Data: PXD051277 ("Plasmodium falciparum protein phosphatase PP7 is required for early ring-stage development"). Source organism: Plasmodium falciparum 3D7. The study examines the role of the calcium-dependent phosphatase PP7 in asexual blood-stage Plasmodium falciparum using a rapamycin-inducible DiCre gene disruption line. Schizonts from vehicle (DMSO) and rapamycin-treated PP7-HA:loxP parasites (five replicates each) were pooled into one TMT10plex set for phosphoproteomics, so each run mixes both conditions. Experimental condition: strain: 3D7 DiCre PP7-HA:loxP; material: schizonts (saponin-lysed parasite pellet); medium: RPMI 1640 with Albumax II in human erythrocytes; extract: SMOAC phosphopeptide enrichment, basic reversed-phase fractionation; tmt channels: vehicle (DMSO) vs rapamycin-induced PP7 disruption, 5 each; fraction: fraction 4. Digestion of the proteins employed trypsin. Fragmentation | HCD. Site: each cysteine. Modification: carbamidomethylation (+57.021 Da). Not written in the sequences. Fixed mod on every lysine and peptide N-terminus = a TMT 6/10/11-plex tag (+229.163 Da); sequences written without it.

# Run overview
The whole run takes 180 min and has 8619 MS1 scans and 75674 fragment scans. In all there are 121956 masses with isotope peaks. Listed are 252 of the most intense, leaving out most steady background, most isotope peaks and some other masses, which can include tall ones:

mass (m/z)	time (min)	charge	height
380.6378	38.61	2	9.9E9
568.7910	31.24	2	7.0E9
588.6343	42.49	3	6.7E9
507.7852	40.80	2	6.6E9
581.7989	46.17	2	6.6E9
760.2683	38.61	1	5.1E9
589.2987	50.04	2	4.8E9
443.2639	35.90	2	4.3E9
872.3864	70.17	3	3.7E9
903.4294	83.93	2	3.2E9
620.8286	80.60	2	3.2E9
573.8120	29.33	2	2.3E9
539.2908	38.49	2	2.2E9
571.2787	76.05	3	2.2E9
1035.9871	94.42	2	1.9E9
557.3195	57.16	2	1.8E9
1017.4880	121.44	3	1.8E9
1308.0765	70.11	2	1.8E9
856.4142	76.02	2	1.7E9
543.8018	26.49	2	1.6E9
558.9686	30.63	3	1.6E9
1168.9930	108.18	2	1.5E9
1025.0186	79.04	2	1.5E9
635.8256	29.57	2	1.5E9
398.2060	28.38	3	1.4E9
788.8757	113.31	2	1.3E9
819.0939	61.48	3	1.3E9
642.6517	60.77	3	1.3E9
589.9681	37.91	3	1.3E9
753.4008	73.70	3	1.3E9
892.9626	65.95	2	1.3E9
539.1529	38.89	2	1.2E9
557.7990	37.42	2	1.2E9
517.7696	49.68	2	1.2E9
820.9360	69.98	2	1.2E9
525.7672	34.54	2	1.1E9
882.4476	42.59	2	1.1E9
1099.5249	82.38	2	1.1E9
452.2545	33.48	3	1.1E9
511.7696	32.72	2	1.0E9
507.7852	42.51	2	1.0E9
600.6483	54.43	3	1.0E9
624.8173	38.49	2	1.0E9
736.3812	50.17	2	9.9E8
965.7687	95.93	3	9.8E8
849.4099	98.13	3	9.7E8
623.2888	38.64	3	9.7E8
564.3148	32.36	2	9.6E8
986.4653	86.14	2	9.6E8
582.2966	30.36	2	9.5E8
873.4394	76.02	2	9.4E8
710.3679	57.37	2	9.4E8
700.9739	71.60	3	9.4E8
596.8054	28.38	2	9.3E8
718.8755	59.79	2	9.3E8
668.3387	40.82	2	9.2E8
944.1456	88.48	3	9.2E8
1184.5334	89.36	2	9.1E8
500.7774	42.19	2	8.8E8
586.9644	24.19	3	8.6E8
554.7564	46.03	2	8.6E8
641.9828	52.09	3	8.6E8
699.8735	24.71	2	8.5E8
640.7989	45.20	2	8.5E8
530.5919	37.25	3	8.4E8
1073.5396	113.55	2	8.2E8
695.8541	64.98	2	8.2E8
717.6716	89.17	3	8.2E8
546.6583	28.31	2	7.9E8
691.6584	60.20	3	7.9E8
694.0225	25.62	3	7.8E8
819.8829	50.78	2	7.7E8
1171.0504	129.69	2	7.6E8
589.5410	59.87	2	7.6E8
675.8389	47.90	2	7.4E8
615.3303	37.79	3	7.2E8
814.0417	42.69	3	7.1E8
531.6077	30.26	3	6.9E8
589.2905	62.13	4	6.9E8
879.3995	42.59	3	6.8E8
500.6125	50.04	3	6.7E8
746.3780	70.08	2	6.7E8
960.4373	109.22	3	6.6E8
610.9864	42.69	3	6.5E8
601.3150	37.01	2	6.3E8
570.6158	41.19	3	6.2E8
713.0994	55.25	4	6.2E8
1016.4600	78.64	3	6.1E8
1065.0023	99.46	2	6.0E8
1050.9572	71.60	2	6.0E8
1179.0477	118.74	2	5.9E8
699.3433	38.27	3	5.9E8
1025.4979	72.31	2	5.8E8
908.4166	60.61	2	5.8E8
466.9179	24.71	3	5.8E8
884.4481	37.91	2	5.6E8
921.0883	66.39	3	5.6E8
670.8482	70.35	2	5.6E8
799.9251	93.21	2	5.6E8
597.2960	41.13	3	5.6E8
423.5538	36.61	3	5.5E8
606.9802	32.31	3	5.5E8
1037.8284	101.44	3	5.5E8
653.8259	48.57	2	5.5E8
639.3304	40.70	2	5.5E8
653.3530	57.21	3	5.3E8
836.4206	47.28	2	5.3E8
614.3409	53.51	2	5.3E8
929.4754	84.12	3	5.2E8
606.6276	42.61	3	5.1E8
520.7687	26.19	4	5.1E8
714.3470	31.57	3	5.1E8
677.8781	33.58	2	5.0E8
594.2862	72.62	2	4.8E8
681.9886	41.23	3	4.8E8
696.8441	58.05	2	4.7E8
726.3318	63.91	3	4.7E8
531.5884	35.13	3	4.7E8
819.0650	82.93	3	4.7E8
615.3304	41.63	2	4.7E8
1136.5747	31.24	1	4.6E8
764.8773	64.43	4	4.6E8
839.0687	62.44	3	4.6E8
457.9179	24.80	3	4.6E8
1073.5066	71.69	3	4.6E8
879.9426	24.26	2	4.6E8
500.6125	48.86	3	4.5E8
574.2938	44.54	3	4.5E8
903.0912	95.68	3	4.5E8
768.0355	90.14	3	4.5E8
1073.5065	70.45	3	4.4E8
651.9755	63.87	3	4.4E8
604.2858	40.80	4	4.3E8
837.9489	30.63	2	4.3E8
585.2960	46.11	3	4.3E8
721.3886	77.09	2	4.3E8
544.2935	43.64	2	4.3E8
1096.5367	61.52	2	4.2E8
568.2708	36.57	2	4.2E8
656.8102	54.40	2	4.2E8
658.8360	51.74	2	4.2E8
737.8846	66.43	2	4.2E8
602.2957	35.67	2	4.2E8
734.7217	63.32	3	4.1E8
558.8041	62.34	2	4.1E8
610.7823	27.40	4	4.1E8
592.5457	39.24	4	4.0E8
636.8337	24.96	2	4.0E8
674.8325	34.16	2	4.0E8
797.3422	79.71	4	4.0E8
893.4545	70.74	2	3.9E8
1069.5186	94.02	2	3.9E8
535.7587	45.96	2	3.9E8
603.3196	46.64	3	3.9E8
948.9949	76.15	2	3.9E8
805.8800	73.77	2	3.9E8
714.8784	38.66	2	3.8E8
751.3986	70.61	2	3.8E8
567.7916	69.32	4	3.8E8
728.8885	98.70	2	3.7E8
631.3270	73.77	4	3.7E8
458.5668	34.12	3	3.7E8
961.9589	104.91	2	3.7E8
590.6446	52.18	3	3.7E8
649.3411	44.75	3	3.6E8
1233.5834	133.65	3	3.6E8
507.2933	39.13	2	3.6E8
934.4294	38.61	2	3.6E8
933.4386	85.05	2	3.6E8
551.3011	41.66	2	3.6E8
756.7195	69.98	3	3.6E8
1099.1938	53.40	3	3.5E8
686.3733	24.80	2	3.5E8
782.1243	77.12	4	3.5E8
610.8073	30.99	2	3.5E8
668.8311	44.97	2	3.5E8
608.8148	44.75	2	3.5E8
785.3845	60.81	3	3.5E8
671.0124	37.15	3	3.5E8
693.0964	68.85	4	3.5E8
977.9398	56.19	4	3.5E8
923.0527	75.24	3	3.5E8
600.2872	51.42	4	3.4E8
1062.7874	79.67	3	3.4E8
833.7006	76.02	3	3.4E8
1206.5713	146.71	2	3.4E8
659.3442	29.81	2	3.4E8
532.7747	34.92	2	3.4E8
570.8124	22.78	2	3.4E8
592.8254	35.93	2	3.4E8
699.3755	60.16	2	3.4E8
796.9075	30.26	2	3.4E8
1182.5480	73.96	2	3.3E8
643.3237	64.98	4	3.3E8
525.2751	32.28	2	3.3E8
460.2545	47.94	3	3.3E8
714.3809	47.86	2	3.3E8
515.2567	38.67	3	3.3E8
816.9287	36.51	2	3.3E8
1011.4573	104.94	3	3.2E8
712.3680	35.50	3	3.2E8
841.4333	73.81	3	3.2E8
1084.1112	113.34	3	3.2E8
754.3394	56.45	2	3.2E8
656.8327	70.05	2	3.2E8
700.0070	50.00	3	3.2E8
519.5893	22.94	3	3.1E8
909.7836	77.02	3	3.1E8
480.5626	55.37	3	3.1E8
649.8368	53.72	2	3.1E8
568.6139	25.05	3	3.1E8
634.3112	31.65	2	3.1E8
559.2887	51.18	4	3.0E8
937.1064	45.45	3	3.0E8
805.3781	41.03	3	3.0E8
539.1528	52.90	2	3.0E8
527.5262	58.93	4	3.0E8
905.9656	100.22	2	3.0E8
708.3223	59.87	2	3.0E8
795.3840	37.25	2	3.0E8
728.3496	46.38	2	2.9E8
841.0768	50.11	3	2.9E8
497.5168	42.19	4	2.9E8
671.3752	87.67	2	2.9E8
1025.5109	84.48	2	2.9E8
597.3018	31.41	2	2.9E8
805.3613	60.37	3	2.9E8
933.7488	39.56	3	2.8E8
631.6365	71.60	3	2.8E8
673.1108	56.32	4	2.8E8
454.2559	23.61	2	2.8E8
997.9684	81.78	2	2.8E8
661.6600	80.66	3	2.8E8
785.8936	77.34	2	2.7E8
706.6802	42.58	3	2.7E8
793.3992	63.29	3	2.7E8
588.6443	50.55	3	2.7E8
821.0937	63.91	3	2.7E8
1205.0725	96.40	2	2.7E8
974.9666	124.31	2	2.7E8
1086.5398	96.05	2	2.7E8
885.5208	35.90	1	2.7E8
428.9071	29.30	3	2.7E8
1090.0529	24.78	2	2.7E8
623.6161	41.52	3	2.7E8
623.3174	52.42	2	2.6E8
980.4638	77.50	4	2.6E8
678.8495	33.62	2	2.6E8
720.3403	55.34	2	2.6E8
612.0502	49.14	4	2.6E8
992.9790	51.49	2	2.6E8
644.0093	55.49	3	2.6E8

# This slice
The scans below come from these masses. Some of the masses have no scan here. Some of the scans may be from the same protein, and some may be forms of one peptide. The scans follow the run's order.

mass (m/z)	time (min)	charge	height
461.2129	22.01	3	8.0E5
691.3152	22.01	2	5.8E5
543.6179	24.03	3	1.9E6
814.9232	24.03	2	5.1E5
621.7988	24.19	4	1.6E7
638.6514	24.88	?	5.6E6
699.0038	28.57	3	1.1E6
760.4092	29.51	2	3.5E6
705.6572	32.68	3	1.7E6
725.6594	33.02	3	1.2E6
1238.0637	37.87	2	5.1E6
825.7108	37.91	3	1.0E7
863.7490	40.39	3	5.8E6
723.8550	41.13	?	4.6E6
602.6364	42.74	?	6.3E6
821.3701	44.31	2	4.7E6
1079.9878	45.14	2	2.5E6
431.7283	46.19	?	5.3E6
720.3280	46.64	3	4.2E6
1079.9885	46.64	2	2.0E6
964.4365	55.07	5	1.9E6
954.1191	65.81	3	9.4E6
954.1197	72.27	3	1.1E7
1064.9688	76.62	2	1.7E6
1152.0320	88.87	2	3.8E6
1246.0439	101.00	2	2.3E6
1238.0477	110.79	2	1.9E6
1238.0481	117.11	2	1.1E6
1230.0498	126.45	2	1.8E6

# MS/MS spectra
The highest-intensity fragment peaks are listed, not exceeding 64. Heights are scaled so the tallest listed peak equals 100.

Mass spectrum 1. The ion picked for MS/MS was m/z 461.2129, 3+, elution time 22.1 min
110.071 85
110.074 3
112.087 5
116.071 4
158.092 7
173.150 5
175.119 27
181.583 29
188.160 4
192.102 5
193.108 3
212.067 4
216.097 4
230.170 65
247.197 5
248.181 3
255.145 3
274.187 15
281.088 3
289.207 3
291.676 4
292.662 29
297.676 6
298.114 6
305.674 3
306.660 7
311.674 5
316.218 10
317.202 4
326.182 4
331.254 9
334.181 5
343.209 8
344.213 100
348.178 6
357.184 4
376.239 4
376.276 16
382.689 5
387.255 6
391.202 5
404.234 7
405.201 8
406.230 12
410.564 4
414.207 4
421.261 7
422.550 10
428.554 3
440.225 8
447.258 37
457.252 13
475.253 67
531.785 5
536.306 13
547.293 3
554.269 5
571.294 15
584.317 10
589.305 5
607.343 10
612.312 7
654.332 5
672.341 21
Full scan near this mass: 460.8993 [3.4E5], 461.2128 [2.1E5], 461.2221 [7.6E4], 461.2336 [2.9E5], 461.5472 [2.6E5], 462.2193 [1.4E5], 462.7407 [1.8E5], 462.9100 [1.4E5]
Marked peaks: 175.12 y1 +R; 274.19 y2 +V; 344.21 b1 +N; 475.25 b2 +M; 612.31 b3 +H; 306.66 b3(2+); 357.18 b4(2+) +T; 414.21 b5(2+) +N; 158.09 y1-NH3; 343.21 y3-H3PO4; 571.29 y5-H3PO4; 672.34 y6-H3PO4; 348.18 b4-H2O(2+); 405.20 b5-H2O(2+); 316.22 a1; 447.26 a2; 584.32 a3; 428.55 parent-H3PO4(3+); 216.10 internal TN; 110.07 imm. H; 112.09 imm. R-NH3; 230.17 tag ion
Peptide call: NMHTNNS(+79.97)VR 99%
From: TOM1-like protein, putative (PF3D7_1307700, Q8IEN8)

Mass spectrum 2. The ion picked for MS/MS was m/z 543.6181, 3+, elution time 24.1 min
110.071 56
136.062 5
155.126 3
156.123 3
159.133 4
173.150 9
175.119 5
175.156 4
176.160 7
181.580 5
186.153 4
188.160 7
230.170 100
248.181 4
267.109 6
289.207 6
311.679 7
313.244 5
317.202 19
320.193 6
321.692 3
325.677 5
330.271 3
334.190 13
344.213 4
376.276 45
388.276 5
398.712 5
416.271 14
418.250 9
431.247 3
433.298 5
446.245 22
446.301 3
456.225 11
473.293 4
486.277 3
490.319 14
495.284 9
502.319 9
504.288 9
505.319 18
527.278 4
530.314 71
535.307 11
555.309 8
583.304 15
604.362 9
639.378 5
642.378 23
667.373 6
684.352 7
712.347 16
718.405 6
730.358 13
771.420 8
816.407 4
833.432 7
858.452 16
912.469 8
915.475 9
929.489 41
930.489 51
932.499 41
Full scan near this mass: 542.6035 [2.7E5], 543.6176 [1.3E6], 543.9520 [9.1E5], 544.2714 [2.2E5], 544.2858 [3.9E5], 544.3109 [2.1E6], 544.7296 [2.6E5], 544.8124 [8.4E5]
Marked peaks: 376.28 y1 +K; 490.32 y2 +N; 604.36 y3 +N; 718.41 y4 +N; 833.43 y5 +D; 317.20 b1 +S; 416.27 b2 +V; 530.31 b3 +N; 667.37 b4 +H; 334.19 b4(2+); 398.71 b5(2+) +E; 456.23 b6(2+) +D; 473.29 y2-NH3; 816.41 y5-NH3; 325.68 b4-NH3(2+); 289.21 a1; 388.28 a2; 502.32 a3; 639.38 a4; 110.07 imm. H; 230.17 tag ion
Peptide call: SVNHEDNNNK 99%
From: TOM1-like protein, putative (PF3D7_1307700, Q8IEN8)

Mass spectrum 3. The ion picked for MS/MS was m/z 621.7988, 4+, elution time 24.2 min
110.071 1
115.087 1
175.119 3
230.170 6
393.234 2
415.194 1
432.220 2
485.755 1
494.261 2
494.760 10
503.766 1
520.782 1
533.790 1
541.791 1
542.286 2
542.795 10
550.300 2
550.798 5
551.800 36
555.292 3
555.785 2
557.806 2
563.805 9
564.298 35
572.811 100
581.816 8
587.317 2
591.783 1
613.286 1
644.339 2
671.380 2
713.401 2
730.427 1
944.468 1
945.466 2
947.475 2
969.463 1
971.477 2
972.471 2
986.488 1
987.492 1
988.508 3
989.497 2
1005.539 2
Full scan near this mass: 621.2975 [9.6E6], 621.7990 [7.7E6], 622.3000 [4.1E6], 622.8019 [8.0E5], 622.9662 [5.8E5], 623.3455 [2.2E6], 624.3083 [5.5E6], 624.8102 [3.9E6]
Marked peaks: 987.49 y13(2+); 944.47 y6-H2O; 945.47 y6-NH3; 587.32 b7-H3PO4(2+); 644.34 b8-H3PO4(2+); 110.07 imm. H; 230.17 tag ion
Peptide call: S(+79.97)NNSKSDNHEDNNNK 25%; else SNNSKS(+79.97)DNHEDNNNK 20%; else SNNS(+79.97)KSDNHEDNNNK 10%; else anything else 45%
These differ only in where the modification sits.
From: TOM1-like protein, putative (PF3D7_1307700, Q8IEN8), if the peptide is right

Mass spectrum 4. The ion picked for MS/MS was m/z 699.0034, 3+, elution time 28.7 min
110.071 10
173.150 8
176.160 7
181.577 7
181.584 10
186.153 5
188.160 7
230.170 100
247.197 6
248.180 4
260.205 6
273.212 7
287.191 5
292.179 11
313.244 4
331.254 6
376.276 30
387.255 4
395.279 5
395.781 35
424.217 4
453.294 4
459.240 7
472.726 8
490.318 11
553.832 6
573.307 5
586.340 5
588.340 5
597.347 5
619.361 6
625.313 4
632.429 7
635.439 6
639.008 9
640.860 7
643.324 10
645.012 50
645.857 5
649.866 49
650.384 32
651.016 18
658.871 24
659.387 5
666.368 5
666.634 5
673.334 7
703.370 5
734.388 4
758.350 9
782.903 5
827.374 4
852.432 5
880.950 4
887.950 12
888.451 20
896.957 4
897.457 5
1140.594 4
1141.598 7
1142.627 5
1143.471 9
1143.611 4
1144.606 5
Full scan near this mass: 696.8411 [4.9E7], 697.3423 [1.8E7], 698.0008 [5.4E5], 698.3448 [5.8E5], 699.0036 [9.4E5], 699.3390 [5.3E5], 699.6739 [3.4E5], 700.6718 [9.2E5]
Marked peaks: 376.28 y1 +K; 395.78 y3(2+) +GK; 453.29 y4(2+) +D; 553.83 y6(2+) +SN; 287.19 b1 +G; 588.34 y7-H3PO4(2+); 645.86 y8-H3PO4(2+); 703.37 y9-H3PO4(2+); 643.32 b5-CH4SO; 758.35 b6-CH4SO; 230.17 tag ion
Peptide call: GM(+15.99)ASDDS(+79.97)SNDGKK 80%; else GM(+15.99)ASDDSS(+79.97)NDGKK 5%; else anything else 15%
These differ only in where the modification sits.
From: TOM1-like protein, putative (PF3D7_1307700, Q8IEN8)

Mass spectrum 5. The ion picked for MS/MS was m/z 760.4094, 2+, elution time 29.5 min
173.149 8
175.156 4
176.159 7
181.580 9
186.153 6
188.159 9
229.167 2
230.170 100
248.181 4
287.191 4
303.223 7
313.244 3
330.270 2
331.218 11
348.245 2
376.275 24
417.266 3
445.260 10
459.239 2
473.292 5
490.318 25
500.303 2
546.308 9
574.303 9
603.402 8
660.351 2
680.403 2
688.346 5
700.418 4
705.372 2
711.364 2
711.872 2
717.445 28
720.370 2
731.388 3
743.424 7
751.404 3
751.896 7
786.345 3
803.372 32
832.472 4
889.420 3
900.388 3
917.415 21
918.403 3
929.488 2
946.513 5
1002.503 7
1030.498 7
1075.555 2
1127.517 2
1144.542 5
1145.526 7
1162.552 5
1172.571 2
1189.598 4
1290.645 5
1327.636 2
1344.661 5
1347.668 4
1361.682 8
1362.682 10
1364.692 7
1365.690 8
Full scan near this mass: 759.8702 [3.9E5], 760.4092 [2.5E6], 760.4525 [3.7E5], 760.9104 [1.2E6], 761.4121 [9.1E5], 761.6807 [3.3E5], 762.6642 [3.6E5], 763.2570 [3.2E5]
Marked peaks: 376.28 y1 +K; 490.32 y2 +N; 603.40 y3 +I; 717.45 y4 +N; 832.47 y5 +D; 946.51 y6 +N; 1075.56 y7 +E; 1189.60 y8 +N; 331.22 b1 +T; 445.26 b2 +N; 574.30 b3 +E; 688.35 b4 +N; 803.37 b5 +D; 917.42 b6 +N; 1030.50 b7 +I; 1144.54 b8 +N; 473.29 y2-NH3; 700.42 y4-NH3; 929.49 y6-NH3; 1172.57 y8-NH3; 786.35 b5-NH3; 900.39 b6-NH3; 1127.52 b8-NH3; 303.22 a1; 417.27 a2; 546.31 a3; 660.35 a4; 889.42 a6; 1002.50 a7; 751.40 parent-H2O(2+); 751.90 parent-NH3(2+); 230.17 tag ion
Peptide call: TNENDNINK 99%
From: TOM1-like protein, putative (PF3D7_1307700, Q8IEN8)

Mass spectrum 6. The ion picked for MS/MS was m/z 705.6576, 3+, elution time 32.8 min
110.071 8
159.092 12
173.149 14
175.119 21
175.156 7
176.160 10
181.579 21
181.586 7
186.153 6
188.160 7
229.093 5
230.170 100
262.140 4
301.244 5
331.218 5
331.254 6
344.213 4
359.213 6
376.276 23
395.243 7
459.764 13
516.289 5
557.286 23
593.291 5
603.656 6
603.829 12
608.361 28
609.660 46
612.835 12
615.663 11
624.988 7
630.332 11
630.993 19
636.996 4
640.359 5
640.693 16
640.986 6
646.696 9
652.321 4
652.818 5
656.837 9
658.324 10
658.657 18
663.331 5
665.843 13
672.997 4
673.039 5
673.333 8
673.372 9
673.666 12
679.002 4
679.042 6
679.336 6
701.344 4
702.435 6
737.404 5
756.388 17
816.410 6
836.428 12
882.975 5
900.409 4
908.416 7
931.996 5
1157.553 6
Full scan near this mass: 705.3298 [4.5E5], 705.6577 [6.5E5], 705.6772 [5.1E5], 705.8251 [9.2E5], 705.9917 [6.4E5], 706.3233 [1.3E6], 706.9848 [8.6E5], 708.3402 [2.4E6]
Marked peaks: 175.12 y1 +R; 516.29 y4 +NNI; 630.33 y5 +N; 816.41 y6 +W; 359.21 b1 +E; 331.22 a1; 673.00 parent-H3PO4(3+); 159.09 imm. W; 230.17 tag ion; 673.33 parent-H3PO4(3+) iso1; 673.67 parent-H3PO4(3+) iso2
Peptide call: ETSRNSS(+79.97)NNWNNNIR 20%; else ETS(+79.97)RNSSNNWNNNIR 20%; else ETSRNS(+79.97)SNNWNNNIR 15%; else ET(+79.97)SRNSSNNWNNNIR 15%; else anything else 30%
These differ only in where the modification sits.
From: TOM1-like protein, putative (PF3D7_1307700, Q8IEN8), if the peptide is right

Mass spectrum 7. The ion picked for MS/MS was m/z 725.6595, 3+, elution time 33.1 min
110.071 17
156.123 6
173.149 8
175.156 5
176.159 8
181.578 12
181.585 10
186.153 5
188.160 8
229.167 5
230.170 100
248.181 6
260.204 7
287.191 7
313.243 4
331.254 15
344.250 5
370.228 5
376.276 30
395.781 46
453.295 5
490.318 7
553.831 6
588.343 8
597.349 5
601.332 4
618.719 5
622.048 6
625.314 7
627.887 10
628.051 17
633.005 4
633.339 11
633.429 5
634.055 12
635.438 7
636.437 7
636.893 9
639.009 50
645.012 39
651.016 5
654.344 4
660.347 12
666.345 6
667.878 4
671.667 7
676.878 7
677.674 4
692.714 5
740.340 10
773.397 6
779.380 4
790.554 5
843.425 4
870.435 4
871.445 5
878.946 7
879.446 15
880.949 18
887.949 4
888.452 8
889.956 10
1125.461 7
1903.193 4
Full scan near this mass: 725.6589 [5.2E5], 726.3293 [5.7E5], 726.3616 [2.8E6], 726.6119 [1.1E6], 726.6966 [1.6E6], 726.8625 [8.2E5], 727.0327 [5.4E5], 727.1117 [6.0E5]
Marked peaks: 376.28 y1 +K; 790.55 y3 +GK; 395.78 y3(2+); 453.30 y4(2+) +D; 553.83 y6(2+) +SN; 287.19 b1 +G; 588.34 y7-H3PO4(2+); 370.23 b2-CH4SO; 230.17 tag ion
Peptide call: GM(+15.99)AS(+79.97)DDS(+79.97)SNDGKK 90%; else GM(+15.99)AS(+79.97)DDSS(+79.97)NDGKK 5%
These differ only in where the modification sits.
From: TOM1-like protein, putative (PF3D7_1307700, Q8IEN8)

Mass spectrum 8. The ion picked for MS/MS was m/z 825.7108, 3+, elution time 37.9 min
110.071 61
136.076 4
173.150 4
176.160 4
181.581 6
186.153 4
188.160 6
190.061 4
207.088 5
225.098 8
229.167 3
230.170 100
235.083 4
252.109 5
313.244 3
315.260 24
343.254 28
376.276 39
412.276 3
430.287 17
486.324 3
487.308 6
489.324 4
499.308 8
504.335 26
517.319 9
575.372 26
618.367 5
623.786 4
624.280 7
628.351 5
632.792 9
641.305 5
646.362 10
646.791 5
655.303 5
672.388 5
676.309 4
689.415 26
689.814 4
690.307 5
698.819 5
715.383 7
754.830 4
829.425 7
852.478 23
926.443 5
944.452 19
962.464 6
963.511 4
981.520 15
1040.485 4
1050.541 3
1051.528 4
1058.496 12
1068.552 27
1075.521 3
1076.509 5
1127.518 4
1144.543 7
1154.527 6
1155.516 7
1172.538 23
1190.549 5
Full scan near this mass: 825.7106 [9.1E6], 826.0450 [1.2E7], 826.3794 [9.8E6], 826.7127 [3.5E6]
Marked peaks: 376.28 y1 +K; 504.34 y2 +Q; 575.37 y3 +A; 689.42 y4 +N; 852.48 y5 +Y; 981.52 y6 +E; 1068.55 y7 +S; 343.25 b1 +I; 430.29 b2 +S; 517.32 b3 +S; 646.36 b4 +E; 486.32 y2-H2O; 487.31 y2-NH3; 672.39 y4-NH3; 963.51 y6-H2O; 1050.54 y7-H2O; 1051.53 y7-NH3; 412.28 b2-H2O; 499.31 b3-H2O; 628.35 b4-H2O; 715.38 b5-H3PO4; 829.43 b6-H3PO4; 944.45 b7-H3PO4; 1058.50 b8-H3PO4; 1172.54 b9-H3PO4; 655.30 b10-H3PO4(2+); 698.82 b11-H3PO4(2+); 315.26 a1; 489.32 a3; 618.37 a4; 207.09 internal HS-H2O; 225.10 internal HS; 252.11 internal NH; 110.07 imm. H; 136.08 imm. Y; 230.17 tag ion
Peptide call: ISSES(+79.97)NDNNHSEYNAQK 98%
From: TOM1-like protein, putative (PF3D7_1307700, Q8IEN8)

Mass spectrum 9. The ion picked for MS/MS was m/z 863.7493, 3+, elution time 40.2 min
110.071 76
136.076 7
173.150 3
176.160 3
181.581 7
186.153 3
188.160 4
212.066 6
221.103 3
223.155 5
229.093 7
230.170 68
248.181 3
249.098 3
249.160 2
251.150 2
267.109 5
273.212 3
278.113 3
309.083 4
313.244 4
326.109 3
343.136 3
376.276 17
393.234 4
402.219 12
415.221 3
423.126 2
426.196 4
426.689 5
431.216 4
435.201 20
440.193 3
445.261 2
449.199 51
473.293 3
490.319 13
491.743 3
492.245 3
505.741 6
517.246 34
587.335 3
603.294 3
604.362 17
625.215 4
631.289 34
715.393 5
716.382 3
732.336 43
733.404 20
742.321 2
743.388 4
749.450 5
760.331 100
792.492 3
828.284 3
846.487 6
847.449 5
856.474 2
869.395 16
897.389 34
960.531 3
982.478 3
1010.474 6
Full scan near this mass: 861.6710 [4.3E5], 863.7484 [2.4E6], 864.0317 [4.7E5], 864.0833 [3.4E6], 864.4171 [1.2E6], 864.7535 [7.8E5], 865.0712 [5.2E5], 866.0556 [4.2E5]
Marked peaks: 376.28 y1 +K; 490.32 y2 +N; 604.36 y3 +N; 733.40 y4 +E; 846.49 y5 +I; 960.53 y6 +N; 402.22 b2 +GD; 517.25 b3 +D; 631.29 b4 +N; 760.33 b5 +E; 897.39 b6 +H; 449.20 b6(2+); 1010.47 b7 +I; 505.74 b7(2+); 473.29 y2-NH3; 587.34 y3-NH3; 715.39 y4-H2O; 716.38 y4-NH3; 742.32 b5-H2O; 440.19 b6-H2O(2+); 603.29 a4; 732.34 a5; 869.40 a6; 982.48 a7; 223.16 internal HI-CO; 229.09 internal NN; 249.10 internal EH-H2O; 251.15 internal HI; 267.11 internal EH; 278.11 internal YN; 343.14 internal NNN; 110.07 imm. H; 136.08 imm. Y; 230.17 tag ion
Peptide call: GDDNEHIYNNNNNIENNK 99%
From: TOM1-like protein, putative (PF3D7_1307700, Q8IEN8)

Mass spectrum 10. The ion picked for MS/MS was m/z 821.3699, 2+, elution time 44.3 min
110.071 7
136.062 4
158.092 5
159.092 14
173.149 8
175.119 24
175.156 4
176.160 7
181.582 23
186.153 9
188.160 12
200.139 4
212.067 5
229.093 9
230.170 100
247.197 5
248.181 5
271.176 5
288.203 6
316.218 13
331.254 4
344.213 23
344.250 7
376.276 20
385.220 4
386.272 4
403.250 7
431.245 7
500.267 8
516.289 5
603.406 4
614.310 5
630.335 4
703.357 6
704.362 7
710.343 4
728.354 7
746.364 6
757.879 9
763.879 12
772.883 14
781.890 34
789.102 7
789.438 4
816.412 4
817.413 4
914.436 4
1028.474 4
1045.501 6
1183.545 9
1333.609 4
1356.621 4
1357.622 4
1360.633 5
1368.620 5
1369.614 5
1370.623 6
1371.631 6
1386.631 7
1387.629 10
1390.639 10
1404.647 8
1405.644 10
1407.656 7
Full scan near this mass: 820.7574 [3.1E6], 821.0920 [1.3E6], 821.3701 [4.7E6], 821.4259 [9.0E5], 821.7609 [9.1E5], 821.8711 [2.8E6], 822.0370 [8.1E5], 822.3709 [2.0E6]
Marked peaks: 175.12 y1 +R; 288.20 y2 +I; 516.29 y4 +NN; 630.34 y5 +N; 816.41 y6 +W; 344.21 b1 +N; 431.25 b2 +S; 158.09 y1-NH3; 271.18 y2-NH3; 385.22 y3-NH3; 500.27 b3-H3PO4; 614.31 b4-H3PO4; 728.35 b5-H3PO4; 914.44 b6-H3PO4; 1028.47 b7-H3PO4; 316.22 a1; 403.25 a2; 159.09 imm. W; 230.17 tag ion
Peptide call: NSS(+79.97)NNWNNNIR 98%
From: TOM1-like protein, putative (PF3D7_1307700, Q8IEN8)

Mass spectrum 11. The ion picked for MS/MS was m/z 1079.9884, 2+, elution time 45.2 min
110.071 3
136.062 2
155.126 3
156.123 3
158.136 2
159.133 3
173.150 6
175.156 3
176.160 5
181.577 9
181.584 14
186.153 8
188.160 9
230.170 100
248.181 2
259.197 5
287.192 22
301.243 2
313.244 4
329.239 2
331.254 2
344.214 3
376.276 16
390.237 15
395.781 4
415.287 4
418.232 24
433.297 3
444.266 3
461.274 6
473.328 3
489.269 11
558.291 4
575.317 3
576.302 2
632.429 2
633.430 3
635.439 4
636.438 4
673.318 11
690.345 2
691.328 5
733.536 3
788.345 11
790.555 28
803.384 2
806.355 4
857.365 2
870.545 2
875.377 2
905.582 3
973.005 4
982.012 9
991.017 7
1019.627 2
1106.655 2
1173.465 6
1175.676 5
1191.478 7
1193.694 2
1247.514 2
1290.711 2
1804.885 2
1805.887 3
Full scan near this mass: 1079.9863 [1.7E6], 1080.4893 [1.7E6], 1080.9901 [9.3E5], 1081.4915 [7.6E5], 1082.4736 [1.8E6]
Relative to scan 7, this peptide measures about 15.99 Da lighter. Shared peaks include that scan's b1, y1 and y3.
Marked peaks: 376.28 y1 +K; 733.54 y2 +K; 790.56 y3 +G; 905.58 y4 +D; 1019.63 y5 +N; 287.19 b1 +G; 418.23 b2 +M; 489.27 b3 +A; 576.30 b4 +S; 691.33 b5 +D; 806.36 b6 +D; 558.29 b4-H2O; 673.32 b5-H2O; 788.35 b6-H2O; 875.38 b7-H3PO4; 259.20 a1; 390.24 a2; 461.27 a3; 230.17 tag ion
Peptide call: GMASDDS(+79.97)S(+79.97)NDGKK 60%; else GMAS(+79.97)DDS(+79.97)SNDGKK 25%; else GMAS(+79.97)DDSS(+79.97)NDGKK 15%
These differ only in where the modification sits.
From: TOM1-like protein, putative (PF3D7_1307700, Q8IEN8)

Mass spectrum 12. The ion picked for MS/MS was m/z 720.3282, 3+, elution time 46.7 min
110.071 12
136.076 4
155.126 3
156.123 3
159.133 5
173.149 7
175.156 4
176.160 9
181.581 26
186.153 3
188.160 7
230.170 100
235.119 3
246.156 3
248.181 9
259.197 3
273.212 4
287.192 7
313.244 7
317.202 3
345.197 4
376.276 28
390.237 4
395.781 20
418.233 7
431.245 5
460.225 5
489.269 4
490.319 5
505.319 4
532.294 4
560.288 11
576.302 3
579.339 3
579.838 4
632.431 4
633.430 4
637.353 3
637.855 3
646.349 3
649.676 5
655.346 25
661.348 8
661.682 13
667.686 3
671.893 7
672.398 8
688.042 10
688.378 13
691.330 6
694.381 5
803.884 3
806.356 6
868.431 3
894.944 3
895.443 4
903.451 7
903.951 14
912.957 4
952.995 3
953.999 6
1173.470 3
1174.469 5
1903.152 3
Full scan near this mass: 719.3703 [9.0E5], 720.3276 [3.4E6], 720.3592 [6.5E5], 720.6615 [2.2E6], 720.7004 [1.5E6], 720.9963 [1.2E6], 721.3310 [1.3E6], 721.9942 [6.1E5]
Against scan 7, this peptide measures about 15.99 Da lighter. Recurring here: scan 7's b1, y1 and y3(2+).
Marked peaks: 376.28 y1 +K; 395.78 y3(2+) +GK; 287.19 b1 +G; 418.23 b2 +M; 489.27 b3 +A; 576.30 b4 +S; 691.33 b5 +D; 806.36 b6 +D; 259.20 a1; 390.24 a2; 230.17 tag ion
Peptide call: GMASDDS(+79.97)S(+79.97)NDGKK 99%
From: TOM1-like protein, putative (PF3D7_1307700, Q8IEN8)

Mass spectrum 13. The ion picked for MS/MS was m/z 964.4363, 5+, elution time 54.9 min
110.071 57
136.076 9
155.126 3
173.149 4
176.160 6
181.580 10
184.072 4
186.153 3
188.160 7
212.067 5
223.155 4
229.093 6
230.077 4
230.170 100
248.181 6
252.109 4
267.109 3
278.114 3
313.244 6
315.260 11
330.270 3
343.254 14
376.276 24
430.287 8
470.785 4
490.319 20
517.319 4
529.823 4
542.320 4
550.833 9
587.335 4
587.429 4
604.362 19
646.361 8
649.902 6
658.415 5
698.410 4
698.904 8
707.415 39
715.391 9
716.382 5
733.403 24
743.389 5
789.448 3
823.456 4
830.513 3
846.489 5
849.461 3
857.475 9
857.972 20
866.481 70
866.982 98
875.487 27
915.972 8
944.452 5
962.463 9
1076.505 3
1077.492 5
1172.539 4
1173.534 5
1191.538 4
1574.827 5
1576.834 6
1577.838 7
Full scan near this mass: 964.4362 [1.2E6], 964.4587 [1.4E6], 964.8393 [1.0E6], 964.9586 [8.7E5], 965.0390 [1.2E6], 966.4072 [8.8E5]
Marked peaks: 376.28 y1 +K; 490.32 y2 +N; 604.36 y3 +N; 846.49 y5 +IE; 343.25 b1 +I; 430.29 b2 +S; 517.32 b3 +S; 646.36 b4 +E; 962.46 b7 +SND; 1077.49 b8 +N(+0.98); 1191.54 b9 +N; 587.34 y3-NH3; 715.39 y4-H2O; 716.38 y4-NH3; 944.45 b7-H2O; 1173.53 b9-H2O; 315.26 a1; 110.07 imm. H; 136.08 imm. Y; 230.17 tag ion
Peptide call: ISSESNDN(+0.98)NHS(+79.97)EYNAQKGDDNEHIYNNNNNIENNK selected as M+1 30%; else ISSESNDNN(+0.98)HS(+79.97)EYNAQKGDDNEHIYNNNNNIENNK selected as M+1 15%; else ISSESNDNNHS(+79.97)EYNAQKGDDN(+0.98)EHIYNNNNNIENNK selected as M+1 5%; else ISSESNDNNHS(+79.97)EYN(+0.98)AQKGDDNEHIYNNNNNIENNK selected as M+1 5%; else anything else 45%
From: TOM1-like protein, putative (PF3D7_1307700, Q8IEN8), if the peptide is right

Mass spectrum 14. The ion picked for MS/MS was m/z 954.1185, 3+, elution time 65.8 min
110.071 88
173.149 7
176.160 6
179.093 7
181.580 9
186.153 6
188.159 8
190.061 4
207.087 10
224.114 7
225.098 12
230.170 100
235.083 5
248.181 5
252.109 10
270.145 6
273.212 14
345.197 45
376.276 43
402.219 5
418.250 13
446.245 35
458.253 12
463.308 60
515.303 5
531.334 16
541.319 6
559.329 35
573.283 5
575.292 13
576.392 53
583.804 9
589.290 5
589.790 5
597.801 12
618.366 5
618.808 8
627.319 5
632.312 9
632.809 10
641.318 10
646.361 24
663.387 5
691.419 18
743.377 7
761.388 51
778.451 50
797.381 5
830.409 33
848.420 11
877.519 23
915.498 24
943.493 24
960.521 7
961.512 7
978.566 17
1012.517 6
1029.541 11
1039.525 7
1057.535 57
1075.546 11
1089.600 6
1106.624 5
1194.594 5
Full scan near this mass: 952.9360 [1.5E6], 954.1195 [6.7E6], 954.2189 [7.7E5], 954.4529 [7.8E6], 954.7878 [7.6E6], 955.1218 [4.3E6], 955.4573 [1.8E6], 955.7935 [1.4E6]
Marked peaks: 376.28 y1 +K; 463.31 y2 +S; 576.39 y3 +I; 691.42 y4 +D; 778.45 y5 +S; 877.52 y6 +V; 978.57 y7 +T; 1106.62 y8 +Q; 345.20 b1 +D; 446.25 b2 +T; 559.33 b3 +L; 646.36 b4 +S; 761.39 b5 +D; 848.42 b6 +S; 961.51 b7 +L; 1075.55 b8 +N; 1089.60 y8-NH3; 541.32 b3-H2O; 743.38 b5-H2O; 830.41 b6-H2O; 943.49 b7-H2O; 1057.54 b8-H2O; 1194.59 b9-H2O; 597.80 b9-H2O(2+); 641.32 b10-H3PO4(2+); 418.25 a2; 531.33 a3; 618.37 a4; 224.11 internal NH-CO; 252.11 internal NH; 110.07 imm. H; 230.17 tag ion
Peptide call: DTLSDSLNHS(+79.97)M(+15.99)NNQTVSDISK 60%; else DTLSDS(+79.97)LNHSM(+15.99)NNQTVSDISK 35%
These differ only in where the modification sits.
From: TOM1-like protein, putative (PF3D7_1307700, Q8IEN8)

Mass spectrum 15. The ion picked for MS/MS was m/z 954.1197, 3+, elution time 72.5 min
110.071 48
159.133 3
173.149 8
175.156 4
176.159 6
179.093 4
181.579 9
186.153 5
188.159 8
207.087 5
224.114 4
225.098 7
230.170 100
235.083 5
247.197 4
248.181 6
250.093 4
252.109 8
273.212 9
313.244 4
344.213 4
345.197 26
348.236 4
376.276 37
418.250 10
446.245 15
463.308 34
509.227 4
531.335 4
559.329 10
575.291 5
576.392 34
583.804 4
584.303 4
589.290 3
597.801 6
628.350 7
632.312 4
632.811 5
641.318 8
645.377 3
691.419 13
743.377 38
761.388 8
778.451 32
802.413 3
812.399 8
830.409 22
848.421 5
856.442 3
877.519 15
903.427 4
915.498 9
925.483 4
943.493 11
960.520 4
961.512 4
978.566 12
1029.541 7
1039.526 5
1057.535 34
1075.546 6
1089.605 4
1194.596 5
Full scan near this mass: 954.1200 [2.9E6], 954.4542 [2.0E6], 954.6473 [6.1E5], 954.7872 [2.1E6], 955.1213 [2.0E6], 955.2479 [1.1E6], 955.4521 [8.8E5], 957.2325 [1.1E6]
Marked peaks: 376.28 y1 +K; 463.31 y2 +S; 576.39 y3 +I; 691.42 y4 +D; 778.45 y5 +S; 877.52 y6 +V; 978.57 y7 +T; 345.20 b1 +D; 446.25 b2 +T; 559.33 b3 +L; 761.39 b5 +SD; 848.42 b6 +S; 961.51 b7 +L; 1075.55 b8 +N; 1089.61 y8-NH3; 628.35 b4-H2O; 743.38 b5-H2O; 830.41 b6-H2O; 943.49 b7-H2O; 1057.54 b8-H2O; 1194.60 b9-H2O; 597.80 b9-H2O(2+); 641.32 b10-H3PO4(2+); 418.25 a2; 531.34 a3; 224.11 internal NH-CO; 252.11 internal NH; 110.07 imm. H; 230.17 tag ion
Peptide call: DTLSDSLNHS(+79.97)M(+15.99)NNQTVSDISK 65%; else DTLSDS(+79.97)LNHSM(+15.99)NNQTVSDISK 30%
These differ only in where the modification sits.
From: TOM1-like protein, putative (PF3D7_1307700, Q8IEN8)

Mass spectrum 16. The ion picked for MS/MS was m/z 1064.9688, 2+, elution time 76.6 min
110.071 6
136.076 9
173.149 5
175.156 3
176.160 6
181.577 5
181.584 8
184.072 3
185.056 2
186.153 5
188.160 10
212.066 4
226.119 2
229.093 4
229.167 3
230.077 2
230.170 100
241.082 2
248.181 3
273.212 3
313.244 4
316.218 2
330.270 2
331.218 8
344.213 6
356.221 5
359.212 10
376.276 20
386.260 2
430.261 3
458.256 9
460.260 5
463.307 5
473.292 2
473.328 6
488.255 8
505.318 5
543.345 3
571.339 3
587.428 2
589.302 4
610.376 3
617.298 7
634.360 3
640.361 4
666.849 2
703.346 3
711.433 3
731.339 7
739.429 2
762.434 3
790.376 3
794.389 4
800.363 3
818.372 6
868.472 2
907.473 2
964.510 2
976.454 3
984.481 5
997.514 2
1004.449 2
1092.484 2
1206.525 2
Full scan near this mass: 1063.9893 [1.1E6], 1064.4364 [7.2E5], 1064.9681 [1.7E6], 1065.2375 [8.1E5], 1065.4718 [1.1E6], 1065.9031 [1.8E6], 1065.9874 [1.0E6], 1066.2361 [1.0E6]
Marked peaks: 376.28 y1 +K; 463.31 y2 +S; 610.38 y3 +F; 359.21 b1 +E; 488.26 b2 +E; 617.30 b3 +E; 731.34 b4 +N; 818.37 b5 +S; 1004.45 b6 +W; 800.36 b5-H2O; 331.22 a1; 460.26 a2; 589.30 a3; 703.35 a4; 790.38 a5; 976.45 a6; 230.17 tag ion
Peptide call: EEENSWS(+79.97)NM(+15.99)SFSK 60%; else EEENSWSNM(+15.99)S(+79.97)FSK 40%
These differ only in where the modification sits.
From: Protein transport protein YIF1, putative (PF3D7_0820500, Q8IB40)

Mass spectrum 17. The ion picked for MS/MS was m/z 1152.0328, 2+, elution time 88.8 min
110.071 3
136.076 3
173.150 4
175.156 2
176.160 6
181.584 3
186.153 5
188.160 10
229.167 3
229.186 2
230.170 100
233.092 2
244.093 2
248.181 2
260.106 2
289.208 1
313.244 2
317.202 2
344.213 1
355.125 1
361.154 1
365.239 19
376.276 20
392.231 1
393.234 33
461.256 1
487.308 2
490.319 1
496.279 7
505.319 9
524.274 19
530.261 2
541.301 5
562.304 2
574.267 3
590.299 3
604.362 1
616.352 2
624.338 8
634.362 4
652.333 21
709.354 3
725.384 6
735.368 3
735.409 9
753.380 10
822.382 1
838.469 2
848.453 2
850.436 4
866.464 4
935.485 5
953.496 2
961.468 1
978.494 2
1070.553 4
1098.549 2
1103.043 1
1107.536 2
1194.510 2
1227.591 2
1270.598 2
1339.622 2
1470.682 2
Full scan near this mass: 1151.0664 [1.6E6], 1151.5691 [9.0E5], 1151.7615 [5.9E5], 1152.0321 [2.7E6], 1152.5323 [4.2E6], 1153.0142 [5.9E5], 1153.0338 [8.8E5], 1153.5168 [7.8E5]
Marked peaks: 376.28 y1 +K; 505.32 y2 +E; 634.36 y3 +E; 735.41 y4 +T; 850.44 y5 +D; 978.49 y6 +Q; 1107.54 y7 +E; 1270.60 y8 +Y; 393.23 b1 +Y; 524.27 b2 +M; 652.33 b3 +Q; 753.38 b4 +T; 866.46 b5 +L; 487.31 y2-H2O; 616.35 y3-H2O; 961.47 y6-NH3; 1339.62 y9-H3PO4; 735.37 b4-H2O; 848.45 b5-H2O; 935.49 b6-H3PO4; 1098.55 b7-H3PO4; 1227.59 b8-H3PO4; 1470.68 b10-H3PO4; 365.24 a1; 496.28 a2; 624.34 a3; 725.38 a4; 838.47 a5; 1103.04 parent-H3PO4(2+); 244.09 internal QD; 260.11 internal MQ; 361.15 internal MQT; 136.08 imm. Y; 230.17 tag ion
Peptide call: YMQTLS(+79.97)YEQDTEEK 99%
From: Glutaredoxin-like protein (PF3D7_0606900, C6KSR7)

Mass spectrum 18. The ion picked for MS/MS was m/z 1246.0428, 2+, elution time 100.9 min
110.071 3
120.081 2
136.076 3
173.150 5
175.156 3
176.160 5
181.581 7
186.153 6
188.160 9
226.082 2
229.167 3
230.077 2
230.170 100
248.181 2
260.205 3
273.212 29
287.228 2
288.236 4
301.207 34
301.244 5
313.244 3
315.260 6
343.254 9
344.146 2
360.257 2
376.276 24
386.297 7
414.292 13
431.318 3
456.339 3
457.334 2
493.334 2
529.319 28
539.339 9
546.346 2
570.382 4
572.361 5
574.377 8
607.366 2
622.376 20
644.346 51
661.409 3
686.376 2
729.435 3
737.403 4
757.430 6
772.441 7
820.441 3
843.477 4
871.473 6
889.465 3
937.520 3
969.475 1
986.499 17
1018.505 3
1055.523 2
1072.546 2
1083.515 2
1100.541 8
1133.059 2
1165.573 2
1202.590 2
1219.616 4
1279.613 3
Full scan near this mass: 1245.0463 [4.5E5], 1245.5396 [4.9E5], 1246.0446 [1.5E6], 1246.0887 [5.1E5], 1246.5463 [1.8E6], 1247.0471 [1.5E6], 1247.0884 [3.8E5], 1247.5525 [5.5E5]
Marked peaks: 376.28 y1 +K; 539.34 y2 +Y; 686.38 y3 +M(+15.99); 301.21 b1 +A; 414.29 b2 +I; 529.32 b3 +D; 644.35 b4 +D; 757.43 b5 +L; 871.47 b6 +N; 986.50 b7 +D; 1100.54 b8 +N; 622.38 y3-CH4SO; 737.40 y4-CH4SO; 969.48 b7-NH3; 1083.52 b8-NH3; 273.21 a1; 386.30 a2; 729.44 a5; 843.48 a6; 1072.55 a8; 230.08 internal ND; 344.15 internal IDD; 120.08 imm. F; 136.08 imm. Y; 230.17 tag ion
Peptide call: AIDDLNDNFES(+79.97)M(+15.99)DM(+15.99)YK 99%
From: TOM1-like protein, putative (PF3D7_1307700, Q8IEN8)

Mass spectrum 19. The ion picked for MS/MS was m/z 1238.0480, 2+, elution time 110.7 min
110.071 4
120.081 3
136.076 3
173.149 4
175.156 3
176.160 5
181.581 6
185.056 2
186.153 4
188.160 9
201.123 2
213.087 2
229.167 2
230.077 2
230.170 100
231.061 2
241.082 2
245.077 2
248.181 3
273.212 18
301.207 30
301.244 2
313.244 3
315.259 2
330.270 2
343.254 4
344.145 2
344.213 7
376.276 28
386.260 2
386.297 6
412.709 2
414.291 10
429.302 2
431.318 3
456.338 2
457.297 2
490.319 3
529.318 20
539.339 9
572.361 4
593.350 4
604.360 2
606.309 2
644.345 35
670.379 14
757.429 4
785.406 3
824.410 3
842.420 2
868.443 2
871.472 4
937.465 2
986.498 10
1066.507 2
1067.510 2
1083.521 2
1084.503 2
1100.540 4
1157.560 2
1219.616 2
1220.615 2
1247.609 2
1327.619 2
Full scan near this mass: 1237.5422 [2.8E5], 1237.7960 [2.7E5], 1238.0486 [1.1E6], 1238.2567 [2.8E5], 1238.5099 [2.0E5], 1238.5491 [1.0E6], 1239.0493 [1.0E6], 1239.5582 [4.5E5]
Against scan 18, this peptide measures about 15.99 Da lighter. Shared peaks include that scan's b3, b4, b5, b6, b7, b8, y1 and y2. Shifted by that mass: that scan's y3 to 670.38.
Marked peaks: 376.28 y1 +K; 539.34 y2 +Y; 670.38 y3 +M; 785.41 y4 +D; 301.21 b1 +A; 414.29 b2 +I; 529.32 b3 +D; 644.35 b4 +D; 757.43 b5 +L; 871.47 b6 +N; 986.50 b7 +D; 1100.54 b8 +N; 1247.61 b9 +F; 868.44 y5-CH4SO; 1083.52 b8-NH3; 273.21 a1; 386.30 a2; 1219.62 a9; 230.08 internal ND; 231.06 internal DD; 344.15 internal IDD; 120.08 imm. F; 136.08 imm. Y; 230.17 tag ion; 1220.62 a9 iso1
Peptide call: AIDDLNDNFES(+79.97)M(+15.99)DMYK 99%
From: TOM1-like protein, putative (PF3D7_1307700, Q8IEN8)

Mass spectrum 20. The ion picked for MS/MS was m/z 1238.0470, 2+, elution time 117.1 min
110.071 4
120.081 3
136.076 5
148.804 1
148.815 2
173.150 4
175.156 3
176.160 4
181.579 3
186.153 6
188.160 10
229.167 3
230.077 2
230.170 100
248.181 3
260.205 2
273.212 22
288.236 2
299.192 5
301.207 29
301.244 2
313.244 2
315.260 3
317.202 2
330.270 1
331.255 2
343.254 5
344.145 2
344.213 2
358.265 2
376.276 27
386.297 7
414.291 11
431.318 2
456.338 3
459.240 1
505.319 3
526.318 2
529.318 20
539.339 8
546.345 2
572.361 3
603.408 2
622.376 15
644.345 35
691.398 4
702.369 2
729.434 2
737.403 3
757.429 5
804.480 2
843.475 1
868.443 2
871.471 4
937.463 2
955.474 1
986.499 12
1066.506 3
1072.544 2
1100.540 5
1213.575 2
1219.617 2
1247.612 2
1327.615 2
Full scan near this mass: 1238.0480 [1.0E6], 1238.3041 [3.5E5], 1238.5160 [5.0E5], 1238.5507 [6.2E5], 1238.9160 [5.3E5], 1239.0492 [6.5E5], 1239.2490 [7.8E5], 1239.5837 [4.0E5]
The same precursor as scan 19, but 6 min later. Recurring here: scan 19's b4, b5, b6, b7, b8, b9, y1 and y2.
Marked peaks: 376.28 y1 +K; 539.34 y2 +Y; 301.21 b1 +A; 414.29 b2 +I; 529.32 b3 +D; 644.35 b4 +D; 757.43 b5 +L; 871.47 b6 +N; 986.50 b7 +D; 1100.54 b8 +N; 1247.61 b9 +F; 358.27 y1-H2O; 868.44 y5-CH4SO; 273.21 a1; 386.30 a2; 729.43 a5; 843.48 a6; 1072.54 a8; 1219.62 a9; 230.08 internal ND; 344.15 internal IDD; 120.08 imm. F; 136.08 imm. Y; 230.17 tag ion
Peptide call: AIDDLNDNFES(+79.97)M(+15.99)DMYK 60%; else AIDDLNDNFES(+79.97)MDM(+15.99)YK 35%
These differ only in where the modification sits.
From: TOM1-like protein, putative (PF3D7_1307700, Q8IEN8)

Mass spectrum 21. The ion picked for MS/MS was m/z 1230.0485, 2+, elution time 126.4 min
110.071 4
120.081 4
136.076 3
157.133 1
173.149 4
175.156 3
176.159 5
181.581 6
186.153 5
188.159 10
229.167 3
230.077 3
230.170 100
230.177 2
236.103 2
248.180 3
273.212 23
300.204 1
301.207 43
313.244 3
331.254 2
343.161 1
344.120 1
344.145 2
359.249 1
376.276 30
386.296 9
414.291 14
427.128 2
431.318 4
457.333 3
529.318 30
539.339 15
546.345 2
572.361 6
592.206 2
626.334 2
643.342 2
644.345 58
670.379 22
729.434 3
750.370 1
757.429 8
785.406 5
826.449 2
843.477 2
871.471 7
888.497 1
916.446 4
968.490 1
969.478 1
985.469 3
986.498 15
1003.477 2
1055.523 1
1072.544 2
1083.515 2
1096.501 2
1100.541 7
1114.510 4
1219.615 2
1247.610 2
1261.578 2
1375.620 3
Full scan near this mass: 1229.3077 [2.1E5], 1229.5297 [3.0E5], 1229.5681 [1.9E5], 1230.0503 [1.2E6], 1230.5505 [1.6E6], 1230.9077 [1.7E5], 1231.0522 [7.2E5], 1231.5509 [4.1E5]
Compared with scan 19, this peptide measures about 16.00 Da lighter. Recurring here: that scan's b6, b7, b8, b9, y1, y2, y3 and y4.
Marked peaks: 376.28 y1 +K; 539.34 y2 +Y; 670.38 y3 +M; 785.41 y4 +D; 916.45 y5 +M; 301.21 b1 +A; 414.29 b2 +I; 529.32 b3 +D; 644.35 b4 +D; 757.43 b5 +L; 871.47 b6 +N; 986.50 b7 +D; 1100.54 b8 +N; 1247.61 b9 +F; 359.25 y1-NH3; 985.47 y6-H3PO4; 1114.51 y7-H3PO4; 1261.58 y8-H3PO4; 1375.62 y9-H3PO4; 626.33 b4-H2O; 968.49 b7-H2O; 969.48 b7-NH3; 1083.52 b8-NH3; 273.21 a1; 386.30 a2; 729.43 a5; 843.48 a6; 1072.54 a8; 1219.62 a9; 230.08 internal ND; 343.16 internal DLN; 344.12 internal NDN; 344.15 internal IDD; 120.08 imm. F; 136.08 imm. Y; 230.17 tag ion
Peptide call: AIDDLNDNFES(+79.97)MDMYK 99%
From: TOM1-like protein, putative (PF3D7_1307700, Q8IEN8)

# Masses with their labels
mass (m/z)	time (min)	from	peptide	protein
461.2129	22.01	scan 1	NMHTNNS(+79.97)VR	TOM1-like protein, putative (Q8IEN8)
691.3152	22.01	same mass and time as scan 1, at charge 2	NMHTNNS(+79.97)VR	TOM1-like protein, putative (Q8IEN8)
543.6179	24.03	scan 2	SVNHEDNNNK	TOM1-like protein, putative (Q8IEN8)
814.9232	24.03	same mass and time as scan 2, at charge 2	SVNHEDNNNK	TOM1-like protein, putative (Q8IEN8)
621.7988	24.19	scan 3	S(+79.97)NNSKSDNHEDNNNK (only a guess)	TOM1-like protein, putative (Q8IEN8), if the peptide is right
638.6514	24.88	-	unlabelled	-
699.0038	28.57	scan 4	GM(+15.99)ASDDS(+79.97)SNDGKK (site uncertain)	TOM1-like protein, putative (Q8IEN8)
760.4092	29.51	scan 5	TNENDNINK	TOM1-like protein, putative (Q8IEN8)
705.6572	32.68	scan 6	ETSRNSS(+79.97)NNWNNNIR (only a guess)	TOM1-like protein, putative (Q8IEN8), if the peptide is right
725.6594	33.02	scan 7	GM(+15.99)AS(+79.97)DDS(+79.97)SNDGKK (site uncertain)	TOM1-like protein, putative (Q8IEN8)
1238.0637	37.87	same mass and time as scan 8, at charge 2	ISSES(+79.97)NDNNHSEYNAQK	TOM1-like protein, putative (Q8IEN8)
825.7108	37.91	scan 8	ISSES(+79.97)NDNNHSEYNAQK	TOM1-like protein, putative (Q8IEN8)
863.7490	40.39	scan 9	GDDNEHIYNNNNNIENNK	TOM1-like protein, putative (Q8IEN8)
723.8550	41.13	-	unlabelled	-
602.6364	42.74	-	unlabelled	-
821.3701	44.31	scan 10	NSS(+79.97)NNWNNNIR	TOM1-like protein, putative (Q8IEN8)
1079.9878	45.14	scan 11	GMASDDS(+79.97)S(+79.97)NDGKK (site uncertain)	TOM1-like protein, putative (Q8IEN8)
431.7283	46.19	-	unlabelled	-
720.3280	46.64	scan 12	GMASDDS(+79.97)S(+79.97)NDGKK	TOM1-like protein, putative (Q8IEN8)
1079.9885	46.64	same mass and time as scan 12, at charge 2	GMASDDS(+79.97)S(+79.97)NDGKK	TOM1-like protein, putative (Q8IEN8)
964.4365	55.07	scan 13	ISSESNDN(+0.98)NHS(+79.97)EYNAQKGDDNEHIYNNNNNIENNK selected as M+1 (only a guess)	TOM1-like protein, putative (Q8IEN8), if the peptide is right
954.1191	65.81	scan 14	DTLSDSLNHS(+79.97)M(+15.99)NNQTVSDISK (site uncertain)	TOM1-like protein, putative (Q8IEN8)
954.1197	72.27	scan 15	DTLSDSLNHS(+79.97)M(+15.99)NNQTVSDISK (site uncertain)	TOM1-like protein, putative (Q8IEN8)
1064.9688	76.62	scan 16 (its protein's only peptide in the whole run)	EEENSWS(+79.97)NM(+15.99)SFSK (site uncertain)	Protein transport protein YIF1, putative (Q8IB40) (rests on one peptide)
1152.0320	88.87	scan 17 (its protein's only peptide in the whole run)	YMQTLS(+79.97)YEQDTEEK	Glutaredoxin-like protein (C6KSR7) (rests on one peptide)
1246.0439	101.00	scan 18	AIDDLNDNFES(+79.97)M(+15.99)DM(+15.99)YK	TOM1-like protein, putative (Q8IEN8)
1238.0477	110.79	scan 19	AIDDLNDNFES(+79.97)M(+15.99)DMYK	TOM1-like protein, putative (Q8IEN8)
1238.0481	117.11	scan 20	AIDDLNDNFES(+79.97)M(+15.99)DMYK (site uncertain)	TOM1-like protein, putative (Q8IEN8)
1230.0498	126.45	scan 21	AIDDLNDNFES(+79.97)MDMYK	TOM1-like protein, putative (Q8IEN8)

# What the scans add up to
- Scans 1, 2, 4, 5, 7, 8, 9, 10, 11, 12, 14, 15, 18, 19, 20 and 21: 9 peptides of TOM1-like protein, putative (PF3D7_1307700, Q8IEN8). These scans cover residues 33-43, 51-59, 65-77, 646-654, 787-807, 1065-1099, 1115-1124 and 1217-1232 of its 1235 residues. Scans 3, 6 and 13 may belong here too.